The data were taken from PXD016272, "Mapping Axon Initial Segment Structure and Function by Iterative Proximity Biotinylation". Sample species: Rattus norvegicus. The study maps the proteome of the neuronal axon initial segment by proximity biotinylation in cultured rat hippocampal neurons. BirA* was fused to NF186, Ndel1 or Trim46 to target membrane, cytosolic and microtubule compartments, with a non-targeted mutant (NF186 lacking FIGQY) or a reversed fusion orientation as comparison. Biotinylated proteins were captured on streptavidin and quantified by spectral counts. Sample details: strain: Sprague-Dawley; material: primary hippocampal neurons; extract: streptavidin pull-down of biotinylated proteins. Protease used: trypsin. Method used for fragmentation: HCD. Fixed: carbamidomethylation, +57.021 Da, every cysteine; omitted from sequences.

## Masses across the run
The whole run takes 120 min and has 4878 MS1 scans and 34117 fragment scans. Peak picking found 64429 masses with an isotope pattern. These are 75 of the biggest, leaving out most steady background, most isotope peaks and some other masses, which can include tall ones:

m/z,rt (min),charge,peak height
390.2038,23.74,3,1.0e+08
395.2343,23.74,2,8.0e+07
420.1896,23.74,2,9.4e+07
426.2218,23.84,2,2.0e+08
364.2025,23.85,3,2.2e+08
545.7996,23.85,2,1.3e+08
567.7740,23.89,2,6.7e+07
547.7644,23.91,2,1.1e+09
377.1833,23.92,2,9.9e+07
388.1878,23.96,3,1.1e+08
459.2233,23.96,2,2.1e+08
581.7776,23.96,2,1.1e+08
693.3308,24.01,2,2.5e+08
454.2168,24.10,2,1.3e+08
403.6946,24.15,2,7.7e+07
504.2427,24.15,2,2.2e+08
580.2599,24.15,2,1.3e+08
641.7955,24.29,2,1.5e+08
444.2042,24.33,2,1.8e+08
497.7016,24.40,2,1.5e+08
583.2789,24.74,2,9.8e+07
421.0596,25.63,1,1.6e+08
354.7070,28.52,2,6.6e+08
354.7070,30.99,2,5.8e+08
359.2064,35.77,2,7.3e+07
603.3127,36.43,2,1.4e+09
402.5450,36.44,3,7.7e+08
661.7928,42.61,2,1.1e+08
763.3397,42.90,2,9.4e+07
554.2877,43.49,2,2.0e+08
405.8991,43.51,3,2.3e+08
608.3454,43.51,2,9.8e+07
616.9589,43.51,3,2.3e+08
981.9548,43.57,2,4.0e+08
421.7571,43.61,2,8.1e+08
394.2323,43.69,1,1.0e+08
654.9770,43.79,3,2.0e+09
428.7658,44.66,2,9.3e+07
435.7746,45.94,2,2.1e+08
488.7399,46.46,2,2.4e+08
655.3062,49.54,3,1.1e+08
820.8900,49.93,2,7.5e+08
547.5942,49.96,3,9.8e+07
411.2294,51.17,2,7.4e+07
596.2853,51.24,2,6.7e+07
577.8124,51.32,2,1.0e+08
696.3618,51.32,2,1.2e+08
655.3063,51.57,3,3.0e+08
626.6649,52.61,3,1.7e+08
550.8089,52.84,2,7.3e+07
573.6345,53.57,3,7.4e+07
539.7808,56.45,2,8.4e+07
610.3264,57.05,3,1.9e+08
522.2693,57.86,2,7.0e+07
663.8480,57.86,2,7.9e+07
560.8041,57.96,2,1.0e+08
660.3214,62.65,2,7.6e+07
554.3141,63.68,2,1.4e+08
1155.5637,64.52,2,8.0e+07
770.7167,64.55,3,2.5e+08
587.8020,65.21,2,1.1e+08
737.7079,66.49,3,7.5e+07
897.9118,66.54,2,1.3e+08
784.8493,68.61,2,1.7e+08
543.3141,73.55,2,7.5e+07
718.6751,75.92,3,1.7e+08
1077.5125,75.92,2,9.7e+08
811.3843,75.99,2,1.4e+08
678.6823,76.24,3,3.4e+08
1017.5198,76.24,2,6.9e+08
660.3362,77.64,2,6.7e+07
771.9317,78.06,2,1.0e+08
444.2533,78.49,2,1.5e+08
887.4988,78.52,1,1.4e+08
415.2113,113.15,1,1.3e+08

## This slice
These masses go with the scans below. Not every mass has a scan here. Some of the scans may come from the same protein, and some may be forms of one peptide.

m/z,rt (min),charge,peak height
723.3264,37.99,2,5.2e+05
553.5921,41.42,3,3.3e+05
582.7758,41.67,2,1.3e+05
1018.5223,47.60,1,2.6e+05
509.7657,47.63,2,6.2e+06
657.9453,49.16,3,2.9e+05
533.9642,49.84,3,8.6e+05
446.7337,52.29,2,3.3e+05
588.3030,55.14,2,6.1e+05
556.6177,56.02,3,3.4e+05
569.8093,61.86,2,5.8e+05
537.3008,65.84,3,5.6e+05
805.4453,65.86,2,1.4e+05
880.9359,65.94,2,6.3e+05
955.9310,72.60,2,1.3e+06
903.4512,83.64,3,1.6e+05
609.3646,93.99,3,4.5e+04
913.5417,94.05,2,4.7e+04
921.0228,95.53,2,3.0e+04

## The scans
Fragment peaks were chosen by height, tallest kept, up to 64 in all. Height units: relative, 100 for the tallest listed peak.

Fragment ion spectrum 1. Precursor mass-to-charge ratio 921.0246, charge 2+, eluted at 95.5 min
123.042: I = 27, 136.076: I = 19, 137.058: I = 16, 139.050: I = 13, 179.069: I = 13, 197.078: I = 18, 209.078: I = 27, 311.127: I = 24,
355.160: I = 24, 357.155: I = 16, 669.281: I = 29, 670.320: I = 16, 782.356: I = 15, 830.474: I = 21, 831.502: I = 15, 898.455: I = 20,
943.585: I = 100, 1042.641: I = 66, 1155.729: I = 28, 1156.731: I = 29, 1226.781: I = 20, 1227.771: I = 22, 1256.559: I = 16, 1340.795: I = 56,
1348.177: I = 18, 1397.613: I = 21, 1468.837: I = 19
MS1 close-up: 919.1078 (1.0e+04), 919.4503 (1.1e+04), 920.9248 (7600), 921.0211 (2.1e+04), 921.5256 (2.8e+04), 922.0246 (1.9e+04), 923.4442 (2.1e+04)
Suggested sequence: GESVQNALVLAELLSAVK
Confidence in the match: 90%
Explained peaks: y9 (943.585) | y10 (1042.641) | y13 (1340.795) | y11 iso1 (1156.731) | b7-NH3 (669.281) | y11 (1155.729) | b4-H2O (355.160) | y12 (1226.781) | b9 (898.455) | y14 (1468.837) | b8-NH3 (782.356)

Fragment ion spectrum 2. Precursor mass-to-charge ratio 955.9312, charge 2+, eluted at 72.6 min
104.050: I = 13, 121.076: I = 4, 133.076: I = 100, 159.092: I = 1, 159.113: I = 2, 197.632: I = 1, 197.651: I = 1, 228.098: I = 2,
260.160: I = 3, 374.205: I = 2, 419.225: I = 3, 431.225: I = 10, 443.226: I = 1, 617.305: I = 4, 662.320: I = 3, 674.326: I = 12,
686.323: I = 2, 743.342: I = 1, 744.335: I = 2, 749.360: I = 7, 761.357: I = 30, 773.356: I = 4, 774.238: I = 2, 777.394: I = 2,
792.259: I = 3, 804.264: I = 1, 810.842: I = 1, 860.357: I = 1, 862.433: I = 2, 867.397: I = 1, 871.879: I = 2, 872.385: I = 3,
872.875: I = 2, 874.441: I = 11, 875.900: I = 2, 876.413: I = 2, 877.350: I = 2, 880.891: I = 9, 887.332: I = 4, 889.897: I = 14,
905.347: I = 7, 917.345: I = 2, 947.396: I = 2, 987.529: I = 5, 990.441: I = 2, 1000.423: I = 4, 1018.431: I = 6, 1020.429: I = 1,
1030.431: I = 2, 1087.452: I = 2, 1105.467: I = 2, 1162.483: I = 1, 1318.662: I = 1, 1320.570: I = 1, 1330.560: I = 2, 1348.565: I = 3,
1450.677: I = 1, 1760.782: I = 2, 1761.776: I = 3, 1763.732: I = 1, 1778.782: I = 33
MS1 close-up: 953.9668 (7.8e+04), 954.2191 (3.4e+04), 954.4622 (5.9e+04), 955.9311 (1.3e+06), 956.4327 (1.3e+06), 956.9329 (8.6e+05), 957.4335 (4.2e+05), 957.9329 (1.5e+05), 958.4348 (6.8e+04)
Suggested sequence: no peptide assigned

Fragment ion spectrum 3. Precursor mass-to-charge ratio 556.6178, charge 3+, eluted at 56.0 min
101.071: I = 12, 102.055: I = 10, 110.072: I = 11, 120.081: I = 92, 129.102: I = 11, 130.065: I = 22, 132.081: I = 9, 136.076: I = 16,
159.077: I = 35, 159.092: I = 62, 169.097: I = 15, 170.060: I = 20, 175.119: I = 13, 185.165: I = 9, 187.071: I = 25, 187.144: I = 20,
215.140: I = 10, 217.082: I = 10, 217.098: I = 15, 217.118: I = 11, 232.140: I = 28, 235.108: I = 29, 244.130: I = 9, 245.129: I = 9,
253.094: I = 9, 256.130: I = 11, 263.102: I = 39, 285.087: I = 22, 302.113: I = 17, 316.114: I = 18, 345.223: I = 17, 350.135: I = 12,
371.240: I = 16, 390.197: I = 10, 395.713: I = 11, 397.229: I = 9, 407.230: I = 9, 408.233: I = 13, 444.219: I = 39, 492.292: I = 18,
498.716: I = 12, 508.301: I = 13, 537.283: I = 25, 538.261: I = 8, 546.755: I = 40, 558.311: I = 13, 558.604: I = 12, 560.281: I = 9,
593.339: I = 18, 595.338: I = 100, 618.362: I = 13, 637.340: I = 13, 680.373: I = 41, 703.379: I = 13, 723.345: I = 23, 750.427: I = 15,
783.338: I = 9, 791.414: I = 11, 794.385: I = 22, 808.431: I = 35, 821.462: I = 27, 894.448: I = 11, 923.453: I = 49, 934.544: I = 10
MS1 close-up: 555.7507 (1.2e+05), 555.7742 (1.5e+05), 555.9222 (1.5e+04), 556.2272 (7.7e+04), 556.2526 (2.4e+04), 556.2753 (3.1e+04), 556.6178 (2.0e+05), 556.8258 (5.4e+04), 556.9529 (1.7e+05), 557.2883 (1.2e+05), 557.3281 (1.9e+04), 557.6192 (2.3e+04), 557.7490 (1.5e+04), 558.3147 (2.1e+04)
Suggested sequence: FDSEPSALALEHPVR
Confidence in the match: 99%
Explained peaks: y11(2+) (595.338) | Imm-F (120.081) | b2 (263.102) | a2 (235.108) | y7 (821.462) | y3 (371.240) | y6 (750.427) | y4 (508.301) | y5 (637.340) | y13(2+) (703.379) | y1 (175.119) | b3 (350.135) | internal-PSA (256.130) | Imm-H (110.072) | Imm-E (102.055) | y8 (934.544)
Probable co-eluting peptide: WDQSTFIGR, 2+, precursor 555.27. Ions: y2 (232.140) | b2 (302.113) | y3 (345.223) | y4 (492.292) | y5 (593.339) | y6 (680.373) | y7 (808.431) | y8 (923.453)

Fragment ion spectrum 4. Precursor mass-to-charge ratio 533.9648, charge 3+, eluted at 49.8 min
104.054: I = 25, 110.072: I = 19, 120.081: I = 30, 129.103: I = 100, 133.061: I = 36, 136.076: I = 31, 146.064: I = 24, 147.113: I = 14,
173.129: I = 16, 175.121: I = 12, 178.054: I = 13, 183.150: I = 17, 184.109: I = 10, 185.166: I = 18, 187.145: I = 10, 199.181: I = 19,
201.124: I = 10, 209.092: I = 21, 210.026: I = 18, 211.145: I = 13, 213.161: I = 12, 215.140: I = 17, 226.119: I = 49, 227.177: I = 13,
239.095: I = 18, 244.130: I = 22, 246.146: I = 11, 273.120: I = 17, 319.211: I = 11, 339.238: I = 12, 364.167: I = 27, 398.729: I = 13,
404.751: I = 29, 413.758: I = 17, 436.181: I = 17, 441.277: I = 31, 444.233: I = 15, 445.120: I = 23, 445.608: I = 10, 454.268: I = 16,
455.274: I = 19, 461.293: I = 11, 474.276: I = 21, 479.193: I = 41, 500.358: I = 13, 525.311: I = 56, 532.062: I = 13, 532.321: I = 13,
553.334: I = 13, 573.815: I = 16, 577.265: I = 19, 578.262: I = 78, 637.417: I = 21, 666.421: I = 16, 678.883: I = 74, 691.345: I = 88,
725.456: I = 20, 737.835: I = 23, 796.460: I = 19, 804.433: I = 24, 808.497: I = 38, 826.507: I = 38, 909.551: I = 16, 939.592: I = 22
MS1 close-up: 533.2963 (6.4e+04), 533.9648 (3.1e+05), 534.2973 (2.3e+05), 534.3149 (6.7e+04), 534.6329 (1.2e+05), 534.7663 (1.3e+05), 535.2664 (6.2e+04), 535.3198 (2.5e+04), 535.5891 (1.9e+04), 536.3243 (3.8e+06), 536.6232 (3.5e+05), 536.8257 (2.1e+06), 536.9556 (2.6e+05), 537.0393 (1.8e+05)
Suggested sequence: DKPLKDVIIVDCGK
Confidence in the match: 99%
Explained peaks: y1-H2O (129.103) | y6 (691.345) | y5 (578.262) | y12(2+) (678.883) | b2-H2O (226.119) | y4 (479.193) | y3 (364.167) | y7 (804.433) | b2 (244.130) | b8(2+) (455.274) | b7 (796.460) | internal-PLKDVI (666.421) | y10(2+) (573.815) | b8 (909.551) | b4 (454.268) | y1 (147.113) | internal-PLKDV (553.334) | b7(2+) (398.729) | internal-KPL (339.238)

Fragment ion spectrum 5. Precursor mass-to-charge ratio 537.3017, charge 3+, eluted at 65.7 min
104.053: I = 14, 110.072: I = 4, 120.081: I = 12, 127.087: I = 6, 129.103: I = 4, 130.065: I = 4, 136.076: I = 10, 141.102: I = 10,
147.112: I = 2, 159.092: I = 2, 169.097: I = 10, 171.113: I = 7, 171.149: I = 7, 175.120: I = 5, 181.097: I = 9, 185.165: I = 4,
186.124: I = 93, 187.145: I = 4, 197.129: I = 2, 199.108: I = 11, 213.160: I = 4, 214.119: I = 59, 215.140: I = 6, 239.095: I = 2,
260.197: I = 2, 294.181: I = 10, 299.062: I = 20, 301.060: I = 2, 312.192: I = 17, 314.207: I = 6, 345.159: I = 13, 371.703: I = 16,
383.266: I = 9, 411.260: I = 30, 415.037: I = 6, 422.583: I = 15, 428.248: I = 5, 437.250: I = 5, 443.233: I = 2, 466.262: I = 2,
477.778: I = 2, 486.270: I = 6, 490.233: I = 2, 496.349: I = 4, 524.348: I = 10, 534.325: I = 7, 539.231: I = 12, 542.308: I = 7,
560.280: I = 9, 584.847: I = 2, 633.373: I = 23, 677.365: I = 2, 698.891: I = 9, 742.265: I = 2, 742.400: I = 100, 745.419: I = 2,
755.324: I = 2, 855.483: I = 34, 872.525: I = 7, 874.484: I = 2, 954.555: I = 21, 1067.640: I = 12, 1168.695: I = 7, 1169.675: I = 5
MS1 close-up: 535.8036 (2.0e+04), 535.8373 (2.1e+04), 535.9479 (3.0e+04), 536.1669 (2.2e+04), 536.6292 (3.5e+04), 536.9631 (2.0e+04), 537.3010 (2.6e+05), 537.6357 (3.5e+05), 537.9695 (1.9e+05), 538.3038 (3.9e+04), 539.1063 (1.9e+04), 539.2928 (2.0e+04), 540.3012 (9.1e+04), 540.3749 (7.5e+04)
Suggested sequence: NVMPTLVIPAHYVR
Confidence in the match: 99%
Explained peaks: y6 (742.400) | a2 (186.124) | b2 (214.119) | y7 (855.483) | internal-PTLV (411.260) | y11(2+) (633.373) | y8 (954.555) | internal-PTL (312.192) | y6(2+) (371.703) | y11(3+) (422.583) | Imm-M (104.053) | b3 (345.159) | y9 (1067.640) | internal-PT (199.108) | internal-PA (169.097) | internal-PTL-H2O (294.181) | Imm-Y (136.076) | internal-PTLVI (524.348) | internal-PA-CO (141.102) | internal-PT-H2O (181.097) | y12(2+) (698.891) | y10 (1168.695) | y9(2+) (534.325) | internal-PT-CO (171.113) | internal-TLV (314.207) | internal-TL (215.140) | y3 (437.250) | y7(2+) (428.248) | y1 (175.120) | internal-LV (213.160) | internal-LV-CO (185.165) | Imm-H (110.072) | internal-TL-CO (187.145) | internal-TL-H2O (197.129) | y10(2+) (584.847) | y8(2+) (477.778) | internal-MPTL (443.233) | y12(3+) (466.262)

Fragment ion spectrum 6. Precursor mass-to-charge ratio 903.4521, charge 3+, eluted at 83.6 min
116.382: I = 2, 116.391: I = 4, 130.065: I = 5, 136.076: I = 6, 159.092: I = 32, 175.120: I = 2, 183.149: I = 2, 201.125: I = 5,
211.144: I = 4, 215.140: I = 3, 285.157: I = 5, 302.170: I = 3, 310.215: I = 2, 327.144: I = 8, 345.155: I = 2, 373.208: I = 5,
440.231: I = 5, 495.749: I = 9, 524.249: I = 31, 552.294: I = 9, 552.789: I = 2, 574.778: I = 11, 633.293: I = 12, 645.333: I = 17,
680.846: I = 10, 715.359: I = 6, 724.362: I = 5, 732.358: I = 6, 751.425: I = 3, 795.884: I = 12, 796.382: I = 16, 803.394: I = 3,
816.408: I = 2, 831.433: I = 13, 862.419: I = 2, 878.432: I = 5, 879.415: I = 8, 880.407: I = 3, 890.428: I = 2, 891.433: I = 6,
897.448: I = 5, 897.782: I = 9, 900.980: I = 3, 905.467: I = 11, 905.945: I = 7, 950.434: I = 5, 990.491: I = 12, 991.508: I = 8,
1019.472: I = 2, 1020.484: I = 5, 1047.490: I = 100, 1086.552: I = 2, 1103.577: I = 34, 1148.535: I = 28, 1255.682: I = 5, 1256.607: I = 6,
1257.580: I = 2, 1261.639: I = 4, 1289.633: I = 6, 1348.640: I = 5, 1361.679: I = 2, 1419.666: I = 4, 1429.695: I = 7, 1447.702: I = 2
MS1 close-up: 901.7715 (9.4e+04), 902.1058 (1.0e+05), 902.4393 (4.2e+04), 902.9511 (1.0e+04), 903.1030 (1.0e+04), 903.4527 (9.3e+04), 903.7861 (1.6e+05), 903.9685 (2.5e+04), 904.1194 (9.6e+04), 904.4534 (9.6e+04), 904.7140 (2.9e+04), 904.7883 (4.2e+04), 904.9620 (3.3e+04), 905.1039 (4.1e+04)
Suggested sequence: LPVSSTYNQLWASLTPASTQQEMR
Confidence in the match: 98%
Explained peaks: y9 (1047.490) | b10 (1103.577) | Imm-W (159.092) | y9(2+) (524.249) | y10 (1148.535) | b9 (990.491) | y10(2+) (574.778) | p-NH3(3+) (897.782) | y7 (879.415) | internal-WAS-H2O (327.144) | b13-H2O (1429.695) | Imm-Y (136.076) | b11 (1289.633) | y8 (950.434) | internal-ASLT (373.208) | y12 (1348.640) | internal-SL (201.125) | p-H2O(3+) (897.448) | y13 (1419.666) | b2 (211.144) | y11 (1261.639) | internal-SLT (302.170) | y14(2+) (803.394) | internal-LT (215.140) | a2 (183.149) | b3 (310.215) | b13 (1447.702) | y1 (175.120) | b8 (862.419) | internal-WAS (345.155) | b10-NH3 (1086.552)

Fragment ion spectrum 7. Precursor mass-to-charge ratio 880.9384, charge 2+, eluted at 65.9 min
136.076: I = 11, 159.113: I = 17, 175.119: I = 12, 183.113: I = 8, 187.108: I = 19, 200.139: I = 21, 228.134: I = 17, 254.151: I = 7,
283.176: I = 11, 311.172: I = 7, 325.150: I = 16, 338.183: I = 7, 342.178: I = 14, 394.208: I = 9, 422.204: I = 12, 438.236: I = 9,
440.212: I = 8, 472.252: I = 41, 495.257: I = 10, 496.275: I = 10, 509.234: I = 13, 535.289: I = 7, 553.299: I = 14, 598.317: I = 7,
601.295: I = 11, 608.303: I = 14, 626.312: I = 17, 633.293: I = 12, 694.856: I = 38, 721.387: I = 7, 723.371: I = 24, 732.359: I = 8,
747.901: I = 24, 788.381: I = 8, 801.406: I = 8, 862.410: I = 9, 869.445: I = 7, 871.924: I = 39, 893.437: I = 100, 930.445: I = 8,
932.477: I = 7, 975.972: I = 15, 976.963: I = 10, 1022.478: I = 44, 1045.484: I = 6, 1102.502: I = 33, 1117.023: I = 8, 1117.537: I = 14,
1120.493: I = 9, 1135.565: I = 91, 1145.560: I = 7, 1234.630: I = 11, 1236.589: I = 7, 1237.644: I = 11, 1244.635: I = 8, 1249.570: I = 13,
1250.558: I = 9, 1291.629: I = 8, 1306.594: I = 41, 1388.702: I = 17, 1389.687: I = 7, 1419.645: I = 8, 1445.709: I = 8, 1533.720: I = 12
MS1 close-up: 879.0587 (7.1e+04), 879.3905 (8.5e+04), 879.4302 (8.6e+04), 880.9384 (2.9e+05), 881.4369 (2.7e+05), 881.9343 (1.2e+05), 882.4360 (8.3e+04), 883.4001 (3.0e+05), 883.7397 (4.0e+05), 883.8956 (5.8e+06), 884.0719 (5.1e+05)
Suggested sequence: SVEGPGVLEPSLEEYR
Confidence in the match: 99%
Explained peaks: y7 (893.437) | y9 (1135.565) | y8 (1022.478) | p-H2O(2+) (871.924) | y12(2+) (694.856) | y13(2+) (723.371) | b2 (187.108) | a2 (159.113) | b7 (626.312) | y12 (1388.702) | b7-H2O (608.303) | b6-H2O (509.234) | y1 (175.119) | Imm-Y (136.076) | y10 (1234.630) | internal-PGVLE (496.275) | y13 (1445.709) | internal-GPGV (311.172) | b8-H2O (721.387) | a7 (598.317) | y2 (338.183) | internal-PGV (254.151)

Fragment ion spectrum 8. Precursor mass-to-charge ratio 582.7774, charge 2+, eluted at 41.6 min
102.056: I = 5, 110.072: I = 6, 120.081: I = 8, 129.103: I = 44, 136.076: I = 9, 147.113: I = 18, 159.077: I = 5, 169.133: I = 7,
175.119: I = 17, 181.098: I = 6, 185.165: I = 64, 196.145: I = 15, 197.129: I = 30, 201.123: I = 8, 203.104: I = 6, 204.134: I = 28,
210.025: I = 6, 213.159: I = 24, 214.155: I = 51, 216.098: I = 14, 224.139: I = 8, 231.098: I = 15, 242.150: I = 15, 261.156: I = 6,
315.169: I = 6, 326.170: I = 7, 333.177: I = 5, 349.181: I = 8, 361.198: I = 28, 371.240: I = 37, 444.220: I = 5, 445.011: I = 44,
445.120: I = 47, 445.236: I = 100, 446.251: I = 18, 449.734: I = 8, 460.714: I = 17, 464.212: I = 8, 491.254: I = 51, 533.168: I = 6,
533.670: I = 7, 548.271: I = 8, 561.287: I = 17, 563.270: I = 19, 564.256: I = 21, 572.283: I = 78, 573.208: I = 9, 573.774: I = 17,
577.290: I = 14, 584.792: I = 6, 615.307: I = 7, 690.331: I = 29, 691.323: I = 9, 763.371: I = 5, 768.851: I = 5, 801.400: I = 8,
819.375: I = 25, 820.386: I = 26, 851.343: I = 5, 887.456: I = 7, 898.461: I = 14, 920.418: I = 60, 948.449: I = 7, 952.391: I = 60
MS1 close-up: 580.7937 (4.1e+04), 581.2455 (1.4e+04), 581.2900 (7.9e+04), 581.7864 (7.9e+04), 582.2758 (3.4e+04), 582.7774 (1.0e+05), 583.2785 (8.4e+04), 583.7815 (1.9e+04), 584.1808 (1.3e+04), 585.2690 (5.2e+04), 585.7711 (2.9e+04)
Suggested sequence: IVTCQSDWR
Confidence in the match: 98%
Explained peaks: a2 (185.165) | y7 (952.391) | y2 (361.198) | b2 (213.159) | y1 (175.119) | p-H2O(2+) (573.774) | y6 (851.343)
Probable co-eluting peptide: QITEEDLEGK, 2+, precursor 581.29. Ions: y1 (147.113) | y2 (204.134) | b2 (242.150) | y3 (333.177) | y5 (561.287) | y6 (690.331) | y7 (819.375) | y8 (920.418)

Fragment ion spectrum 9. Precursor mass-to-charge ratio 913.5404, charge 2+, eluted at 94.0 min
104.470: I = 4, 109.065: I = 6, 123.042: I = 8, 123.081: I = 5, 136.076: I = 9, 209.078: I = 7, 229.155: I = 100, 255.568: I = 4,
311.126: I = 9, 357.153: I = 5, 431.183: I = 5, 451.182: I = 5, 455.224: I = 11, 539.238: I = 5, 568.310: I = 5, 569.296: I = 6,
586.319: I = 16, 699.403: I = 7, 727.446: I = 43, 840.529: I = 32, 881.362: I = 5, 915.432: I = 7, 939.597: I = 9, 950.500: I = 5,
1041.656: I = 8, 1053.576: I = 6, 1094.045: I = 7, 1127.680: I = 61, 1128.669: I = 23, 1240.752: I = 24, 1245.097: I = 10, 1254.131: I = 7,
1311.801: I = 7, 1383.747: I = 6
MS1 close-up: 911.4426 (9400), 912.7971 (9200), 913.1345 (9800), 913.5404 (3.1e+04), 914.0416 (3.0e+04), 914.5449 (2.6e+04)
Suggested sequence: LSLSNAISTVLPLTQLR
Confidence in the match: 90%
Explained peaks: y10 (1127.680) | y6 (727.446) | y7 (840.529) | y11 (1240.752) | b6 (586.319) | y8 (939.597) | y12 (1311.801) | b7 (699.403) | b6-NH3 (569.296) | b6-H2O (568.310)

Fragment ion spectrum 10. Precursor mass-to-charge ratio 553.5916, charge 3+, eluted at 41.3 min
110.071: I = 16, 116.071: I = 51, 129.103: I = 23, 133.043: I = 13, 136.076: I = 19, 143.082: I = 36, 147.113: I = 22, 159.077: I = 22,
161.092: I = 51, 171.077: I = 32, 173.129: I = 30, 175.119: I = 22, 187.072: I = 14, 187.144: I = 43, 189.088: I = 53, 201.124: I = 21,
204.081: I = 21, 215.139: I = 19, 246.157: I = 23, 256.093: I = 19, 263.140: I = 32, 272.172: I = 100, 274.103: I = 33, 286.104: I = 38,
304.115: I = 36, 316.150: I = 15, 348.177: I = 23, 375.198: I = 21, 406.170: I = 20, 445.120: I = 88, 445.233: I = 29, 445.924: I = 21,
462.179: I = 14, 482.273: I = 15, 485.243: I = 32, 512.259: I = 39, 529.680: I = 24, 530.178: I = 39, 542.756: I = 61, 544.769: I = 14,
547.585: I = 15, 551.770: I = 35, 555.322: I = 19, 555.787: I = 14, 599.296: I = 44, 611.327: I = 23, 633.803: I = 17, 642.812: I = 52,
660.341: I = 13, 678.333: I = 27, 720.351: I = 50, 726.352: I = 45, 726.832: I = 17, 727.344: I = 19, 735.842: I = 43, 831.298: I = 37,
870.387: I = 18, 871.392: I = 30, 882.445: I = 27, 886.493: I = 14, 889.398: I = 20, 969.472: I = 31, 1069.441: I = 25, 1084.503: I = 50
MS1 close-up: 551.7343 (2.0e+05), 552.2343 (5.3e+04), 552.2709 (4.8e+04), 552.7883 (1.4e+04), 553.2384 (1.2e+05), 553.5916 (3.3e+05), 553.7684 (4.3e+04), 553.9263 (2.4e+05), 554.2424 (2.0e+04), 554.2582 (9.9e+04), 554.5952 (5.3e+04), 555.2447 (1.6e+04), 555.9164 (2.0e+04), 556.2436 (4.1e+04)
Suggested sequence: STDASLDSGVDVHEAR
Confidence in the match: 99%
Explained peaks: y10(2+) (542.756) | b2 (189.088) | y12(2+) (642.812) | a2 (161.092) | y10 (1084.503) | y6 (726.352) | y11(2+) (599.296) | y14(2+) (735.842) | y4 (512.259) | b3-H2O (286.104) | b3 (304.115) | internal-DAS (274.103) | y9(2+) (485.243) | b2-H2O (171.077) | y9 (969.472) | internal-SL-CO (173.129) | y13(2+) (678.333) | y8 (882.445) | y5 (611.327) | y2 (246.157) | internal-AS (159.077) | y1 (175.119) | internal-SL (201.124) | y3 (375.198) | y14-NH3(2+) (727.344) | internal-DAS-H2O (256.093) | y12-H2O(2+) (633.803) | y14-H2O(2+) (726.832) | Imm-H (110.071) | internal-SLD (316.150) | p-H2O(3+) (547.585) | internal-DA (187.072) | b5 (462.179)

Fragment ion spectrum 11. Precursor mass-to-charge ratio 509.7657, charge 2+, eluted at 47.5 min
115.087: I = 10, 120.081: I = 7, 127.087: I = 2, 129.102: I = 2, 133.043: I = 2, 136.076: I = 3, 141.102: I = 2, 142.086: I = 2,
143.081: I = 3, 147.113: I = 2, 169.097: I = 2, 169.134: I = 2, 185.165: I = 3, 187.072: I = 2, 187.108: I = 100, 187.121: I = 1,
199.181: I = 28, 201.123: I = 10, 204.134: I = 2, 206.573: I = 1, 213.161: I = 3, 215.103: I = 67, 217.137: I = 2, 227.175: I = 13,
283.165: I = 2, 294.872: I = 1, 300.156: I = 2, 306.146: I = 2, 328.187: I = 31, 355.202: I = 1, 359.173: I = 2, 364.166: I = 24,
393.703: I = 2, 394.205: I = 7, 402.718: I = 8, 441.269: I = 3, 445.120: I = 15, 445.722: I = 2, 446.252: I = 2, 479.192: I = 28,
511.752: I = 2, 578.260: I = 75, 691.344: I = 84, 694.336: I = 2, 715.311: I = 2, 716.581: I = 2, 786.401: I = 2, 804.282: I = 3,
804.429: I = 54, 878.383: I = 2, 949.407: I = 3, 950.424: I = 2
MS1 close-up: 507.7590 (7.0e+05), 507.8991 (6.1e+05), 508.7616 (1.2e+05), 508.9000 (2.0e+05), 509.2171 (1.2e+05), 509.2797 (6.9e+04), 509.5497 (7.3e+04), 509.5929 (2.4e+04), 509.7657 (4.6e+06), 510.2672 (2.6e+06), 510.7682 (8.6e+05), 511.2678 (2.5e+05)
Compared with scan 4, this peptide measures about 581.36 Da lighter. Shared peaks include that scan's y1, y3, y4, y5, y6 and y7. Shifted by that mass: that scan's b7 to 215.103 (b2 here), b8 to 328.187 (b3 here).
Suggested sequence: DVIIVDCGK
Confidence in the match: 99%
Explained peaks: a2 (187.108) | y6 (691.344) | y5 (578.260) | b2 (215.103) | y7 (804.429) | b3 (328.187) | internal-II-CO (199.181) | y4 (479.192) | y3 (364.166) | internal-II (227.175) | y7(2+) (402.718) | y7-NH3(2+) (394.205) | internal-VI (213.161) | b4 (441.269) | internal-VI-CO (185.165) | y1 (147.113) | y1-H2O (129.102) | Imm-C(cam) (133.043) | y2 (204.134)

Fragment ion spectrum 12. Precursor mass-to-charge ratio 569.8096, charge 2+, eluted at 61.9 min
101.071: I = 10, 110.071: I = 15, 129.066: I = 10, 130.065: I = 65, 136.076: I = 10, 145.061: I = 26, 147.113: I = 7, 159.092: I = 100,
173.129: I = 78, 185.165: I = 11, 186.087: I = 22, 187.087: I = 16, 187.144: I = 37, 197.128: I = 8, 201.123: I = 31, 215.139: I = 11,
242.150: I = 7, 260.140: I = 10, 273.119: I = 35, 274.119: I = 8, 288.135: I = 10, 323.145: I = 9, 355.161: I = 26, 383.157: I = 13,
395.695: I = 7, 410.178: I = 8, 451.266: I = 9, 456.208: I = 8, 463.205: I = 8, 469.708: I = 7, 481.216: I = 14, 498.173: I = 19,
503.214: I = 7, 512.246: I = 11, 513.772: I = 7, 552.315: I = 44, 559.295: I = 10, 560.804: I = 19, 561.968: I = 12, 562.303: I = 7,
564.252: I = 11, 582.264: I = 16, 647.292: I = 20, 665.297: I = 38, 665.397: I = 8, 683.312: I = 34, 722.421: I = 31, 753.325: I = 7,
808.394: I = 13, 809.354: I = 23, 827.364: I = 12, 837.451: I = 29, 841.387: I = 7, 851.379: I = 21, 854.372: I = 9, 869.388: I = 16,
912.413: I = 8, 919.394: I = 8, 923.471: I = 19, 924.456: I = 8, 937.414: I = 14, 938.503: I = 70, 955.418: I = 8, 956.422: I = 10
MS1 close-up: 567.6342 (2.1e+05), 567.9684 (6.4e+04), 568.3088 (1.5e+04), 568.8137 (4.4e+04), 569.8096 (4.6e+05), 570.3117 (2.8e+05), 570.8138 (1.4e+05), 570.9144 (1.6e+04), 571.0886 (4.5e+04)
Suggested sequence: SLTDGITLYR
Confidence in the match: 99%
Explained peaks: a2 (173.129) | y8 (938.503) | y4 (552.315) | b2 (201.123) | y6 (722.421) | y7 (837.451) | p-H2O(2+) (560.804) | Imm-Y (136.076) | y3 (451.266) | y5 (665.397) | b5-H2O (456.208)

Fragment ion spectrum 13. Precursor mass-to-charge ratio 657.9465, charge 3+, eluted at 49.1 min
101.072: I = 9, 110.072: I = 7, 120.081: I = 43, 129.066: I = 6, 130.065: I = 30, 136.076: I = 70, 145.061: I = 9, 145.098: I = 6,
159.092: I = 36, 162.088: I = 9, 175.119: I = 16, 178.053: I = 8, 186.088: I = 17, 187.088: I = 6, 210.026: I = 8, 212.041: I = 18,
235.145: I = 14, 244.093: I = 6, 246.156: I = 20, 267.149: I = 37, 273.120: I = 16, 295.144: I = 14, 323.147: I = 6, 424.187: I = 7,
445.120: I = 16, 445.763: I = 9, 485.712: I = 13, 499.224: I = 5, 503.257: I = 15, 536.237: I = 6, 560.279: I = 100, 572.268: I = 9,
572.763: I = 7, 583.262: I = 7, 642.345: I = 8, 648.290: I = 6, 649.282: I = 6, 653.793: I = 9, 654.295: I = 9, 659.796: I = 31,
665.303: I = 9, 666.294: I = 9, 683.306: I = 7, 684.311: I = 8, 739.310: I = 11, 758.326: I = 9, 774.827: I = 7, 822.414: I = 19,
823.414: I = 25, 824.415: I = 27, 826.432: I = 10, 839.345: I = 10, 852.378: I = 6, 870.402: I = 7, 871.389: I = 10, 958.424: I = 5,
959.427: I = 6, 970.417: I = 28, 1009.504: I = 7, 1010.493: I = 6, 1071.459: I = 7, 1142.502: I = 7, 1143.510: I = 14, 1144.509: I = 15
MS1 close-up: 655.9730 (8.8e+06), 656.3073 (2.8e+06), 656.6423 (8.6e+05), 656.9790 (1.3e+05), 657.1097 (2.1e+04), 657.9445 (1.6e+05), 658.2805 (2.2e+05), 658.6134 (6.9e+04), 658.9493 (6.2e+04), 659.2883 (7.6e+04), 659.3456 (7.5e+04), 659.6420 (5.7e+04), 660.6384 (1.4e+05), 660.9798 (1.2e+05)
Suggested sequence: FFEAYNETPDGTQCHR
Confidence in the match: 90%
Explained peaks: Imm-Y (136.076) | Imm-F (120.081) | a2 (267.149) | y8 (970.417) | y1 (175.119) | b2 (295.144) | y8(2+) (485.712) | y12(2+) (739.310) | y14(2+) (839.345) | Imm-Q (101.072) | y6 (758.326) | y13(2+) (774.827) | y5-H2O (683.306) | Imm-H (110.072) | b3 (424.187) | y9 (1071.459) | y9(2+) (536.237)

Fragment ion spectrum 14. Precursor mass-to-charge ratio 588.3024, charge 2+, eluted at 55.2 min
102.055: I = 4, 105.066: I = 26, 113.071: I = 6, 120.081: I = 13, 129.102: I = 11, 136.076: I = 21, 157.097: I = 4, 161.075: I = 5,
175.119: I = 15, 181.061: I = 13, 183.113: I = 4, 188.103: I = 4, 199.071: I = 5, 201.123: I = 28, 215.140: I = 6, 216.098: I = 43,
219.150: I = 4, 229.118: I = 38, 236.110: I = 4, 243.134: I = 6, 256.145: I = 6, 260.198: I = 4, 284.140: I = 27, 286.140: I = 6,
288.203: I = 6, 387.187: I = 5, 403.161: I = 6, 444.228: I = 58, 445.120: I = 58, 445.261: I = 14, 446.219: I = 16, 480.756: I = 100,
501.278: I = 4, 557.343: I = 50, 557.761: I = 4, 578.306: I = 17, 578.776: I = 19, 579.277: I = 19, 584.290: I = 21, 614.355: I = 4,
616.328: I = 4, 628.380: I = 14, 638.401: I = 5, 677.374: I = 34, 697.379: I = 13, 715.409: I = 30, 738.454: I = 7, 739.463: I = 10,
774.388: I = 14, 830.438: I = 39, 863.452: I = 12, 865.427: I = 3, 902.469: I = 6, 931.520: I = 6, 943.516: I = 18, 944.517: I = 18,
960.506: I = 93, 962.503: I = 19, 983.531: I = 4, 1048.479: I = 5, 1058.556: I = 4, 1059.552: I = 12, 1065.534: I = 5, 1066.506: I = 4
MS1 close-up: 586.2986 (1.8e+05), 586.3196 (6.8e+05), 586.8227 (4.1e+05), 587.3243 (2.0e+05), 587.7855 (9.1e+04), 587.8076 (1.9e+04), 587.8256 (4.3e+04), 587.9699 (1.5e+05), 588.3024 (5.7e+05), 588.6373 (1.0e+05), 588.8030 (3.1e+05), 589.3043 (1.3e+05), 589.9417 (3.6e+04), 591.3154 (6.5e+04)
Suggested sequence: SQPWVQFQR
Confidence in the match: 99%
Explained peaks: y7(2+) (480.756) | y7 (960.506) | b2 (216.098) | y5 (677.374) | y4 (578.306) | y1 (175.119) | Imm-F (120.081) | y6 (863.452) | b2-NH3 (199.071) | a2 (188.103)

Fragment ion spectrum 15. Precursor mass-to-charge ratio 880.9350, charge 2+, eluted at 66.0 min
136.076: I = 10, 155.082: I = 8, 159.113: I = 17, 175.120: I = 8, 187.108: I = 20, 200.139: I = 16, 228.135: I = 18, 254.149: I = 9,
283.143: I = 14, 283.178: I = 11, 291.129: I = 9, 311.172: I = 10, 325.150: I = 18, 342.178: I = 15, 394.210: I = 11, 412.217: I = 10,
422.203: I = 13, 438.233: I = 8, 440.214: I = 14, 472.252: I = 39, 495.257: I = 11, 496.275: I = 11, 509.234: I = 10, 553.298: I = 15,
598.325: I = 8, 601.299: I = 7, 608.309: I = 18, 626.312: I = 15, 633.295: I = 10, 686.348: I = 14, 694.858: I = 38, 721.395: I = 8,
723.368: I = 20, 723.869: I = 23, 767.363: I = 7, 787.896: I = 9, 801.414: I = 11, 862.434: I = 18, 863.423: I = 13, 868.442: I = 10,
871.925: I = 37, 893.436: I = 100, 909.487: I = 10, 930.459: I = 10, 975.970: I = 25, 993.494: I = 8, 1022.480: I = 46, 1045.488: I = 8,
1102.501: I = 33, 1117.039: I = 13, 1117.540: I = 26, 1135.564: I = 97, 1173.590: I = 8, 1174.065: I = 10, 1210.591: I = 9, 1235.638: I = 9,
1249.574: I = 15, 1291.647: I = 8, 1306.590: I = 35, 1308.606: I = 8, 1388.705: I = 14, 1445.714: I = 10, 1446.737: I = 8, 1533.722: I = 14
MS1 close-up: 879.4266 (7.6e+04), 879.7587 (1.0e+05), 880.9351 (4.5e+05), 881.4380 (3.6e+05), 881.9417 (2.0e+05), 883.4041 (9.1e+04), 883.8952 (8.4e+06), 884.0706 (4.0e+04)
The same precursor as scan 7 and at about the same time. Recurring here: that scan's b7, y1, y7, y8, y9, y12, y12(2+) and y13(2+).
Suggested sequence: SVEGPGVLEPSLEEYR
Confidence in the match: 99%
Explained peaks: y7 (893.436) | y9 (1135.564) | y8 (1022.480) | y12(2+) (694.858) | y13(2+) iso1 (723.869) | b2 (187.108) | y13(2+) (723.368) | b7-H2O (608.309) | a2 (159.113) | b7 (626.312) | y12-NH3(2+) (686.348) | y12 (1388.705) | internal-PGVLE (496.275) | internal-GPGV (311.172) | Imm-Y (136.076) | b6-H2O (509.234) | b9 (868.442) | y14(2+) (787.896) | internal-PGV (254.149) | y11 (1291.647) | internal-GP (155.082) | b8-H2O (721.395) | y1 (175.120)

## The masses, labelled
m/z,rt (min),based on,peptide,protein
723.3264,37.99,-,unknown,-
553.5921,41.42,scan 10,STDASLDSGVDVHEAR,Fam171a2
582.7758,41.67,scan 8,IVTCQSDWR,Tmem87a
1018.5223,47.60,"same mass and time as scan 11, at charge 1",DVIIVDCGK,Ppib
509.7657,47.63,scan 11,DVIIVDCGK,Ppib
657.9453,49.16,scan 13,FFEAYNETPDGTQCHR,Ndufa11
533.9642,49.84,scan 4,DKPLKDVIIVDCGK,Ppib
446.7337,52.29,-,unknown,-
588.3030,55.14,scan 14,SQPWVQFQR,Fam171a2
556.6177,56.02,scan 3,FDSEPSALALEHPVR,Son
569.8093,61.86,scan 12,SLTDGITLYR,Atp6v0c
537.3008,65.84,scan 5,NVMPTLVIPAHYVR,Fam171a2
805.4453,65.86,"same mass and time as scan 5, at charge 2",NVMPTLVIPAHYVR,Fam171a2
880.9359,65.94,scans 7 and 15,SVEGPGVLEPSLEEYR,Fam171a2
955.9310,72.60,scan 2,unknown,-
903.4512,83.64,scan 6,LPVSSTYNQLWASLTPASTQQEMR,Fam171a2
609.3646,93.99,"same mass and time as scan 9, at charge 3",LSLSNAISTVLPLTQLR,Dync1h1
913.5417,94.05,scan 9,LSLSNAISTVLPLTQLR,Dync1h1
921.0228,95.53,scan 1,GESVQNALVLAELLSAVK,Tmem87a

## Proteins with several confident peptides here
- Scans 1 and 8: 2 peptides of Transmembrane protein 87A (Predicted) (Tmem87a, A6HPI7). These scans cover residues 324-341 and 460-468 of its 587 residues.
- Scans 4 and 11: 2 peptides of Peptidyl-prolyl cis-trans isomerase B (Ppib, P24368). These scans cover residues 191-204 of its 216 residues.
- Scans 5, 6, 7, 10, 14 and 15: 5 peptides of Family with sequence similarity 171, member A2 (Fam171a2, D3ZT47). These scans cover residues 150-158, 163-186, 445-460, 534-547 and 678-693 of its 822 residues.